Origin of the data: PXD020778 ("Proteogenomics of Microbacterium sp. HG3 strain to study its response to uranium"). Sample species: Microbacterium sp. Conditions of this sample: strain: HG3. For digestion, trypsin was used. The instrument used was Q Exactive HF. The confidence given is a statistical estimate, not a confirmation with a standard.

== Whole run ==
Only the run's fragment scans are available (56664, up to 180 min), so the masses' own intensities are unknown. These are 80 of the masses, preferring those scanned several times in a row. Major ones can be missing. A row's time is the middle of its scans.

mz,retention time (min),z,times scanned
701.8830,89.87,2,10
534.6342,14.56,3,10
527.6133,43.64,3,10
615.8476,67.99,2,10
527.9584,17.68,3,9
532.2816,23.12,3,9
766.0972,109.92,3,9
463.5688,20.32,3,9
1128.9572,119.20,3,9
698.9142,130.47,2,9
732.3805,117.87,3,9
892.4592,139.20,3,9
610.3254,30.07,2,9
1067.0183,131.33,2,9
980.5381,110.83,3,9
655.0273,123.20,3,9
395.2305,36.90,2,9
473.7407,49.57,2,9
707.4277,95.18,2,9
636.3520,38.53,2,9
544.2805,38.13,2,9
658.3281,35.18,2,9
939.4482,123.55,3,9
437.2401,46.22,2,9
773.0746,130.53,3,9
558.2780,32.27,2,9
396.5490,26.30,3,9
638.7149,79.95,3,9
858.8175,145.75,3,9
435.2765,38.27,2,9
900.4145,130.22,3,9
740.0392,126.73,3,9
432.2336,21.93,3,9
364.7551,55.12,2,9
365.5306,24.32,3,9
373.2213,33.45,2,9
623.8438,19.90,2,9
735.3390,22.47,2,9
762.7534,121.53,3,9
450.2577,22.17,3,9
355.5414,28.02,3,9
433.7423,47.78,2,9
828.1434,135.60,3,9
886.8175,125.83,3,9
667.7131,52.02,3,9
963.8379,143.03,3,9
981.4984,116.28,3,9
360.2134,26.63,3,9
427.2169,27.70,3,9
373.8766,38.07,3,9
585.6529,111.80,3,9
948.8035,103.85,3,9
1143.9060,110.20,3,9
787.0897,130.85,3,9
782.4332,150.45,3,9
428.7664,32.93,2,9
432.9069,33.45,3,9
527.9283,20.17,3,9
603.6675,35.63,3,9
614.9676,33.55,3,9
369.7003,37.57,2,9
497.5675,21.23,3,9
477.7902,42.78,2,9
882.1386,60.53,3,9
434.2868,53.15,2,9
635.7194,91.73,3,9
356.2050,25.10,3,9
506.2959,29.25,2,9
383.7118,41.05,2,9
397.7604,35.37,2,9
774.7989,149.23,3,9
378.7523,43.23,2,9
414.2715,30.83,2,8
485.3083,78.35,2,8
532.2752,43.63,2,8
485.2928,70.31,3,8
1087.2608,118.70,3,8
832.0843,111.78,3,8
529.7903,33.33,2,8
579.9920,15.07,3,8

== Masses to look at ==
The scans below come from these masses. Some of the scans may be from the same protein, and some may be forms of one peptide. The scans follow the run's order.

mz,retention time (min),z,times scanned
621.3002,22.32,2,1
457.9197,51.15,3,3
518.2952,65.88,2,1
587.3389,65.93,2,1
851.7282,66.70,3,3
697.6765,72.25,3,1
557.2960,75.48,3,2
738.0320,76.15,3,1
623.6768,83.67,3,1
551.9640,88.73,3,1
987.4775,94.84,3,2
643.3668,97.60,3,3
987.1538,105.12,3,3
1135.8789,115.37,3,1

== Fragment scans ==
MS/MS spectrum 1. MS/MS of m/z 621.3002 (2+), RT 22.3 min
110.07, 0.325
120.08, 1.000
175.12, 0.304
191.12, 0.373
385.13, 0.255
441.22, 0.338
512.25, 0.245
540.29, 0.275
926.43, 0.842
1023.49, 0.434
Proposed peptides:
- FAPGDDVVHER 0.99
Ion assignments: 110.07 (Imm-H) | 120.08 (Imm-F) | 175.12 (y(1)) | 191.12 (a(2)) | 441.22 (y(3)) | 512.25 (y(9)++) | 540.29 (y(4)) | 926.43 (y(8)) | 1023.49 (y(9))

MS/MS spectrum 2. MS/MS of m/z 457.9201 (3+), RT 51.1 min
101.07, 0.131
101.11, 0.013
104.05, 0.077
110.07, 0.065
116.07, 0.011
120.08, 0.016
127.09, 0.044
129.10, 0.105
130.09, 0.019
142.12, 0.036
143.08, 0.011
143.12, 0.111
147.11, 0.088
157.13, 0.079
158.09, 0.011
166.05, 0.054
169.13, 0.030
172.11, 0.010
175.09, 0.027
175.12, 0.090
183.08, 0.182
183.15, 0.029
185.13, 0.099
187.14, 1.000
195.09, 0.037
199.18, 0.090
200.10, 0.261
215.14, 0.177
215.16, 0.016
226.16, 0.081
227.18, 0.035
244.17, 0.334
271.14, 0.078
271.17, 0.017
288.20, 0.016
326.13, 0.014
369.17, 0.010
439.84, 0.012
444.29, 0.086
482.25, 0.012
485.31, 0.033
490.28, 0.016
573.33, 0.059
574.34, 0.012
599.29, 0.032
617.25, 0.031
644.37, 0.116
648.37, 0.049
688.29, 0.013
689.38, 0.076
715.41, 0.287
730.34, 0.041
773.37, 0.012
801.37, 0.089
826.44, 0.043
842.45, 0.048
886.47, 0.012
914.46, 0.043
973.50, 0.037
Proposed peptides:
- TLLAMGHYGALPK 0.99
Ion assignments: 101.11 (Imm-K) | 104.05 (Imm-M) | 110.07 (Imm-H) | 129.10 (y(1)-H2O) | 130.09 (y(1)-NH3) | 147.11 (y(1)) | 157.13 (int. LA-CO) | 185.13 (int. LA) | 187.14 (a(2)) | 195.09 (int. GH) | 199.18 (int. LL-CO) | 215.14 (b(2)) | 226.16 (y(2)-H2O) | 227.18 (int. LL) | 244.17 (y(2)) | 326.13 (int. MGH) | 485.31 (y(5)) | 648.37 (y(6)) | 842.45 (y(8)) | 973.50 (y(9))

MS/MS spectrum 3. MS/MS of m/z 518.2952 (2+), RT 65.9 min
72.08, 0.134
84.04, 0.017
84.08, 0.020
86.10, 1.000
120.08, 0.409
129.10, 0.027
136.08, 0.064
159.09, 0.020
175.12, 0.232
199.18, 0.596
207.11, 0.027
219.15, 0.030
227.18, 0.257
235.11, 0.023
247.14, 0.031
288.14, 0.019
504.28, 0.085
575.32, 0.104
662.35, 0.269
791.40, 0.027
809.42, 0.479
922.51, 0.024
Proposed peptides:
- LLFSATLDR 0.99
Ion assignments: 86.10 (Imm-L/I) | 120.08 (Imm-F) | 175.12 (y(1)) | 199.18 (a(2)) | 207.11 (int. FS-CO) | 227.18 (b(2)) | 235.11 (int. FS) | 504.28 (y(4)) | 575.32 (y(5)) | 662.35 (y(6)) | 791.40 (y(7)-H2O) | 809.42 (y(7))

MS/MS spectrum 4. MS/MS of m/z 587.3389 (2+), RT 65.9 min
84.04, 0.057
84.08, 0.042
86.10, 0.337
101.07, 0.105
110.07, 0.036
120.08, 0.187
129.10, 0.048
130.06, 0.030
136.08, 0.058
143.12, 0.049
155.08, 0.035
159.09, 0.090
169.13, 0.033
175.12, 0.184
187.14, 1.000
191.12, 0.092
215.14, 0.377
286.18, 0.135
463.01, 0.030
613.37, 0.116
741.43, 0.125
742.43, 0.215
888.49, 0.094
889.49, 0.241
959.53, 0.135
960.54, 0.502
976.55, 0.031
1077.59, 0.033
Proposed peptides:
- TIAFGAPLVER 0.90
Ion assignments: 84.04 (Imm-E-H2O) | 86.10 (Imm-L/I) | 120.08 (Imm-F) | 175.12 (y(1)) | 187.14 (a(2)) | 215.14 (b(2)) | 286.18 (b(3)) | 613.37 (y(5)) | 741.43 (y(7)) | 888.49 (y(8)) | 959.53 (y(9))

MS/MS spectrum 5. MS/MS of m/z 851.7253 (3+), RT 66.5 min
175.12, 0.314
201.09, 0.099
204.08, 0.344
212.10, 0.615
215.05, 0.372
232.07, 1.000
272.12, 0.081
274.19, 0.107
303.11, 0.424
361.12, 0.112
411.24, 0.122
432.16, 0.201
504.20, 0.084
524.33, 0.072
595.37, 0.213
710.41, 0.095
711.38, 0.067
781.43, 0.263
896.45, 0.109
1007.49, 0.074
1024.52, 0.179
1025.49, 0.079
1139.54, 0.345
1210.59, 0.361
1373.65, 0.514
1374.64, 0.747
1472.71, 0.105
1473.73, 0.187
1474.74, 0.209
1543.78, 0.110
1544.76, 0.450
Proposed peptides:
- AC(cam)AEAGYTSVAVYADQDADALHVR 0.99
Ion assignments: 175.12 (y(1)) | 201.09 (int. AE) | 204.08 (a(2)) | 232.07 (b(2)) | 272.12 (int. AEA) | 274.19 (y(2)) | 303.11 (b(3)) | 361.12 (int. C(cam)AE) | 411.24 (y(3)) | 432.16 (b(4)) | 524.33 (y(4)) | 595.37 (y(5)) | 781.43 (y(7)) | 896.45 (y(8)) | 1007.49 (y(9)-NH3) | 1024.52 (y(9)) | 1139.54 (y(10)) | 1210.59 (y(11)) | 1373.65 (y(12)) | 1374.64 (y(12) M+1) | 1472.71 (y(13))

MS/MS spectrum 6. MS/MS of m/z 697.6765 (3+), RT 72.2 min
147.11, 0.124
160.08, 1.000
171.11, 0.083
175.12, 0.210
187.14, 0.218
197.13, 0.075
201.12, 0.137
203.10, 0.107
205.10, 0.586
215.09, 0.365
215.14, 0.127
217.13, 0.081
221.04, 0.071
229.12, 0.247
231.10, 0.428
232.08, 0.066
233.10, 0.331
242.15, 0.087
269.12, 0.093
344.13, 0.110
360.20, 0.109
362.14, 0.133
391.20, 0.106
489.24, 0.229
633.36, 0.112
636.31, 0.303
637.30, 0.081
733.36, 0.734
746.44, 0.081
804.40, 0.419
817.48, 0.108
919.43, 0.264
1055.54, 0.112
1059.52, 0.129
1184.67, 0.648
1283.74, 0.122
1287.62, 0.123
Proposed peptides:
- MTELLDRAEIDAPFENAR 0.99
Ion assignments: 175.12 (y(1)) | 201.12 (int. LD-CO) | 203.10 (int. TE-CO) | 205.10 (a(2)) | 215.09 (b(2)-H2O) | 229.12 (int. LD) | 231.10 (int. TE) | 233.10 (b(2)) | 344.13 (b(3)-H2O) | 360.20 (y(3)) | 362.14 (b(3)) | 489.24 (y(4)) | 636.31 (y(5)) | 733.36 (y(6)) | 804.40 (y(7)) | 919.43 (y(8)) | 1059.52 (b(9)) | 1287.62 (b(11))

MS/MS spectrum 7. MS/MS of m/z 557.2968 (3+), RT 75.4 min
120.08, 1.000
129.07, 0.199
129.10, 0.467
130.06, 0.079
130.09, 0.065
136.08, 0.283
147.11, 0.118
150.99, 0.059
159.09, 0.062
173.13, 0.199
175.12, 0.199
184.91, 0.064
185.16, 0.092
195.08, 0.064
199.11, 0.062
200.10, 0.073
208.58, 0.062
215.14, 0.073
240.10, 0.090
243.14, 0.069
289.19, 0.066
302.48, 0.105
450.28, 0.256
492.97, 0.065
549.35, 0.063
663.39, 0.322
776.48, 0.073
Proposed peptides:
- QQEM(ox)LTFLNVFRK 0.90
Ion assignments: 120.08 (Imm-F) | 129.10 (y(1)-H2O) | 130.09 (y(1)-NH3) | 147.11 (y(1)) | 215.14 (int. LT) | 240.10 (b(2)-NH3) | 450.28 (y(3)) | 549.35 (y(4)) | 663.39 (y(5)) | 776.48 (y(6))

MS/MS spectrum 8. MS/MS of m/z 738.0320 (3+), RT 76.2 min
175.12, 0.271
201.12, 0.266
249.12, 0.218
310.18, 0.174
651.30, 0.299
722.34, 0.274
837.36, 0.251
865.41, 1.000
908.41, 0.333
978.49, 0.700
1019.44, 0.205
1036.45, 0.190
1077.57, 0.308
Proposed peptides:
- GIHVDDIDLVVQADAPDEYK 0.90
Ion assignments: 310.18 (y(2)) | 651.30 (y(5)) | 722.34 (y(6)) | 837.36 (y(7)) | 865.41 (b(8)) | 908.41 (y(8)) | 978.49 (b(9)) | 1019.44 (y(9)-NH3) | 1077.57 (b(10))

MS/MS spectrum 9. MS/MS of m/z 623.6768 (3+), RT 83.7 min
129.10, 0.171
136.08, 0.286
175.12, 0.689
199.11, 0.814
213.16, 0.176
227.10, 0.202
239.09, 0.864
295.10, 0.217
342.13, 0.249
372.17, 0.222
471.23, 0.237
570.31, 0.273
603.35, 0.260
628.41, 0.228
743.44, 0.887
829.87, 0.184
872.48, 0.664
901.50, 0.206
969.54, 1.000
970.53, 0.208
Proposed peptides: unknown
A peptide near this m/z would explain some peaks: YAHVVLFAPEDLQIVR [z=3] - 175.12 (y(1)) | 372.17 (b(3)) | 471.23 (b(4)) | 570.31 (b(5)) | 743.44 (y(6)) | 872.48 (y(7)) | 901.50 (b(8)) | 969.54 (y(8))

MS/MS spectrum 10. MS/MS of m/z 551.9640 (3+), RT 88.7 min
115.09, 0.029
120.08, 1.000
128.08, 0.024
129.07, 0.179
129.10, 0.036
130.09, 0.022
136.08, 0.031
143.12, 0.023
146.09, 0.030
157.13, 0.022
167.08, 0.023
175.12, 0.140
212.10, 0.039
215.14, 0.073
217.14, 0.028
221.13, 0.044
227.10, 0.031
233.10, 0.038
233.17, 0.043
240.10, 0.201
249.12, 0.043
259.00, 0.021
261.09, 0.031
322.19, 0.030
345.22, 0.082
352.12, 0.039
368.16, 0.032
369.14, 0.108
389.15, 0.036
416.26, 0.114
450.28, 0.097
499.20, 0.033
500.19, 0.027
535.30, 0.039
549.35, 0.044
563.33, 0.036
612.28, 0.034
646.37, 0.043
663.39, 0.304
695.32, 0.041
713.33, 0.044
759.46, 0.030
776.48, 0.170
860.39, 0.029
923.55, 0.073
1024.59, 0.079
Against scan 7, the neutral mass is about 16.00 Da lighter. The peaks in common include scan 7's y(3), y(4), y(5) and y(6).
Proposed peptides:
- QQEMLTFLNVFRK 0.99
Ion assignments: 120.08 (Imm-F) | 129.10 (y(1)-H2O) | 130.09 (y(1)-NH3) | 215.14 (int. LT) | 221.13 (int. TF-CO) | 233.10 (int. EM-CO) | 240.10 (b(2)-NH3) | 249.12 (int. TF) | 261.09 (int. EM) | 368.16 (b(3)-H2O) | 369.14 (b(3)-NH3) | 389.15 (int. QEM) | 450.28 (y(3)) | 499.20 (b(4)-H2O) | 549.35 (y(4)) | 612.28 (b(5)-H2O) | 646.37 (y(5)-NH3) | 663.39 (y(5)) | 713.33 (b(6)-H2O) | 759.46 (y(6)-NH3) | 776.48 (y(6)) | 860.39 (b(7)-H2O) | 923.55 (y(7)) | 1024.59 (y(8))

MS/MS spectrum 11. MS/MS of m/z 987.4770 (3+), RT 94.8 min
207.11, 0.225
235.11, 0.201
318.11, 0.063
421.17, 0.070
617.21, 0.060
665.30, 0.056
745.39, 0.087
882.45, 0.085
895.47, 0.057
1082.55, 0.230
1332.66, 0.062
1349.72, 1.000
Proposed peptides:
- AYADMLAEQFDDAGIPAVSLHGDLNQAK 0.90
Ion assignments: 207.11 (a(2)) | 235.11 (b(2)) | 318.11 (int. ADM) | 421.17 (b(4)) | 665.30 (b(6)) | 745.39 (y(7)) | 882.45 (y(8)) | 1082.55 (y(10)) | 1349.72 (y(13))

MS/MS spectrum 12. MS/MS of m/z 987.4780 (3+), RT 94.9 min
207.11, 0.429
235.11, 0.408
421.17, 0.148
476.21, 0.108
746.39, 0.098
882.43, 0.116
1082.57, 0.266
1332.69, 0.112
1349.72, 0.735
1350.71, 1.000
The same precursor as scan 11 and at about the same time. Shared peaks include that scan's b(2), b(4) and y(13).
Proposed peptides:
- AYADMLAEQFDDAGIPAVSLHGDLNQAK 0.60
Ion assignments: 207.11 (a(2)) | 235.11 (b(2)) | 421.17 (b(4)) | 1332.69 (y(13)-NH3) | 1349.72 (y(13)) | 1350.71 (y(13) M+1)

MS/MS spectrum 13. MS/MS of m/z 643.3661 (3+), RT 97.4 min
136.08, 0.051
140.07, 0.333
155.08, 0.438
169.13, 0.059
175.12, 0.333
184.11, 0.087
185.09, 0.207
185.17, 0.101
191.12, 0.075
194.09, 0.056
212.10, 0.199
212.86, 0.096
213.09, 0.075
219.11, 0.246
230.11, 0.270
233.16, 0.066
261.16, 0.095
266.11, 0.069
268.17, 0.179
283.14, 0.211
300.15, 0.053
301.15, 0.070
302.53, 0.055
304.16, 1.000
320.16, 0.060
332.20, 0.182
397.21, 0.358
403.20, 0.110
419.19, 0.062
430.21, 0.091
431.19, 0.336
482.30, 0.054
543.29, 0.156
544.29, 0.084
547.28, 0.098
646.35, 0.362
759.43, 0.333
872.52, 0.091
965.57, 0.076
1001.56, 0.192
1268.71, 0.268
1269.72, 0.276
Proposed peptides:
- QTAFLVPGLEILVKDER 0.99
Ion assignments: 155.08 (int. PG) | 175.12 (y(1)) | 191.12 (int. AF-CO) | 212.10 (b(2)-H2O) | 213.09 (b(2)-NH3) | 219.11 (int. AF) | 230.11 (b(2)) | 233.16 (int. FL-CO) | 261.16 (int. FL) | 268.17 (int. PGL) | 283.14 (b(3)-H2O) | 300.15 (int. GLE) | 301.15 (b(3)) | 304.16 (y(2)) | 320.16 (int. TAF) | 332.20 (int. AFL) | 397.21 (int. PGLE) | 419.19 (y(3)) | 430.21 (b(4)-H2O) | 431.19 (b(4)-NH3) | 543.29 (b(5)-H2O) | 547.28 (y(4)) | 646.35 (y(5)) | 759.43 (y(6)) | 872.52 (y(7)) | 1001.56 (y(8)) | 1268.71 (y(11)) | 1269.72 (y(11) M+1)

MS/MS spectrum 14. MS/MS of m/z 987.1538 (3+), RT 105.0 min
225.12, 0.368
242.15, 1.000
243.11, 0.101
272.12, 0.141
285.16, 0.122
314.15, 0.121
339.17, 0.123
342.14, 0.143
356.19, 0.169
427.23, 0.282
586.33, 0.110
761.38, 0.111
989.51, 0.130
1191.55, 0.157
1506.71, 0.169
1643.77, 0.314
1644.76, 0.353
Proposed peptides:
- LQNAVDYGLTAGIHSLDSDEVATWLDR 0.90
Ion assignments: 225.12 (b(2)-NH3) | 242.15 (b(2)) | 285.16 (int. NAV) | 314.15 (int. QNA) | 339.17 (b(3)-NH3) | 356.19 (b(3)) | 427.23 (b(4)) | 761.38 (y(6)) | 989.51 (y(8)) | 1191.55 (y(10)) | 1506.71 (y(13)) | 1643.77 (y(14)) | 1644.76 (y(14) M+1)

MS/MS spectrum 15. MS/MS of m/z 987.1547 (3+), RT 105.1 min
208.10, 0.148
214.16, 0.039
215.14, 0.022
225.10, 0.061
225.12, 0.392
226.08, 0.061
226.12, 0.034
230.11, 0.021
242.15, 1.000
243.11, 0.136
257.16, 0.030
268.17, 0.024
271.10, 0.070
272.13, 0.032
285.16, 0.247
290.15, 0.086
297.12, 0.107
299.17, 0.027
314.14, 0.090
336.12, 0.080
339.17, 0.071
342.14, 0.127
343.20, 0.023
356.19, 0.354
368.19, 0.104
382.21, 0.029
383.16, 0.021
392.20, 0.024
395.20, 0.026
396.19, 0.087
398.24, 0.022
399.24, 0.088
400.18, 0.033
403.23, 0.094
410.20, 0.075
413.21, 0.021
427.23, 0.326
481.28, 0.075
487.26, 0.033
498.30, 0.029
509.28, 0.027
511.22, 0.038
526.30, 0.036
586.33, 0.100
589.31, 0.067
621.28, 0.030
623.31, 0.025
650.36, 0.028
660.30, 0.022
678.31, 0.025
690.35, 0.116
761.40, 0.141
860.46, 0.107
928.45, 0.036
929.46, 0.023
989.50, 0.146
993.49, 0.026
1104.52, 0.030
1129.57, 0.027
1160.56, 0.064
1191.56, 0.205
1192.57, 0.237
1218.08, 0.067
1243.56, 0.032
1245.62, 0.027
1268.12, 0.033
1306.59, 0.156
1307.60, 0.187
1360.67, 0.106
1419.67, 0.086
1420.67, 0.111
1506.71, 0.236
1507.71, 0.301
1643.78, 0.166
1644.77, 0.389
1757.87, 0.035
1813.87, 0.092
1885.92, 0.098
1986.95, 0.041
Same precursor as scan 14 and at about the same time. The peaks in common include that scan's b(2), b(3), b(4), y(6), y(8), y(10), y(13) and y(14).
Proposed peptides:
- LQNAVDYGLTAGIHSLDSDEVATWLDR 0.99
Ion assignments: 214.16 (a(2)) | 215.14 (int. LT) | 225.10 (int. HS) | 225.12 (b(2)-NH3) | 226.12 (b(2)-NH3 M+1) | 230.11 (int. TAG) | 242.15 (b(2)) | 243.11 (int. QN) | 285.16 (int. NAV) | 290.15 (y(2)) | 314.14 (int. QNA) | 336.12 (int. DYG) | 339.17 (b(3)-NH3) | 343.20 (int. GLTA) | 356.19 (b(3)) | 395.20 (int. GIHS) | 399.24 (a(4)) | 400.18 (int. NAVD) | 403.23 (y(3)) | 410.20 (b(4)-NH3) | 413.21 (int. QNAV) | 427.23 (b(4)) | 498.30 (a(5)) | 509.28 (b(5)-NH3) | 526.30 (b(5)) | 589.31 (y(4)) | 623.31 (b(6)-H2O) | 690.35 (y(5)) | 761.40 (y(6)) | 860.46 (y(7)) | 928.45 (b(18)++) | 989.50 (y(8)) | 993.49 (y(18)++) | 1104.52 (y(9)) | 1191.56 (y(10)) | 1192.57 (y(10) M+1) | 1306.59 (y(11)) | 1307.60 (y(11) M+1) | 1419.67 (y(12)) | 1420.67 (y(12) M+1) | 1506.71 (y(13)) | 1507.71 (y(13) M+1) | 1643.78 (y(14)) | 1813.87 (y(16))

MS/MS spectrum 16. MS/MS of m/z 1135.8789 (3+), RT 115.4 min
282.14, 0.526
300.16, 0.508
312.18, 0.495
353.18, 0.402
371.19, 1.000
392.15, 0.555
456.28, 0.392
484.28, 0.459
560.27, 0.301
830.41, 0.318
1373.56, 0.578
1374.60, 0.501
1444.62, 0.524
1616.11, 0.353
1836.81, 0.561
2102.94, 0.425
Proposed peptides:
- EVAALVDEFLVDPAVYEVAGEDQDSSTIEHR at M+2 0.55
Ion assignments: 282.14 (b(3)-H2O) | 300.16 (b(3)) | 312.18 (y(2)) | 353.18 (b(4)-H2O) | 371.19 (b(4)) | 392.15 (int. DEF) | 456.28 (a(5)) | 484.28 (b(5)) | 1444.62 (y(13)) | 2102.94 (y(19))

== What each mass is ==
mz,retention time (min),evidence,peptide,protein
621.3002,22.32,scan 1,FAPGDDVVHER,DEAD/DEAH box helicase (A0AAD3X2T5)
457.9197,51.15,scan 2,TLLAMGHYGALPK,APC family permease (A0AAJ5V9Y1)
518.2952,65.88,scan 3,LLFSATLDR,DEAD/DEAH box helicase (A0AAD3X2T5)
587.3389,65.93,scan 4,TIAFGAPLVER,DEAD/DEAH box helicase (A0AAD3X2T5)
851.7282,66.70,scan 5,AC(cam)AEAGYTSVAVYADQDADALHVR,-
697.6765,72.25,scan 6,MTELLDRAEIDAPFENAR,DEAD/DEAH box helicase (A0AAD3X2T5)
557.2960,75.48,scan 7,QQEM(ox)LTFLNVFRK,-
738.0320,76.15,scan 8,GIHVDDIDLVVQADAPDEYK,DEAD/DEAH box helicase (A0AAD3X2T5)
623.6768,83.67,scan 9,unknown,-
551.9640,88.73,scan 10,QQEMLTFLNVFRK,-
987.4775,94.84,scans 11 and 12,AYADMLAEQFDDAGIPAVSLHGDLNQAK,DEAD/DEAH box helicase (A0AAD3X2T5)
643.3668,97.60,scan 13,QTAFLVPGLEILVKDER,-
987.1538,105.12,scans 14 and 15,LQNAVDYGLTAGIHSLDSDEVATWLDR,-
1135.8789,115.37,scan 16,EVAALVDEFLVDPAVYEVAGEDQDSSTIEHR at M+2 (uncertain),"DEAD/DEAH box helicase (A0AAD3X2T5), if the peptide is right"

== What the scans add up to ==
- Scans 1, 3, 4, 6, 8 and 11: 6 peptides of DEAD/DEAH box helicase (F6W70_11925, A0AAD3X2T5, Microbacterium maritypicum). These scans cover residues 340-350, 415-425, 549-557, 619-646, 671-690 and 720-737 of its 758 residues. Scans 12 and 16 may belong here too.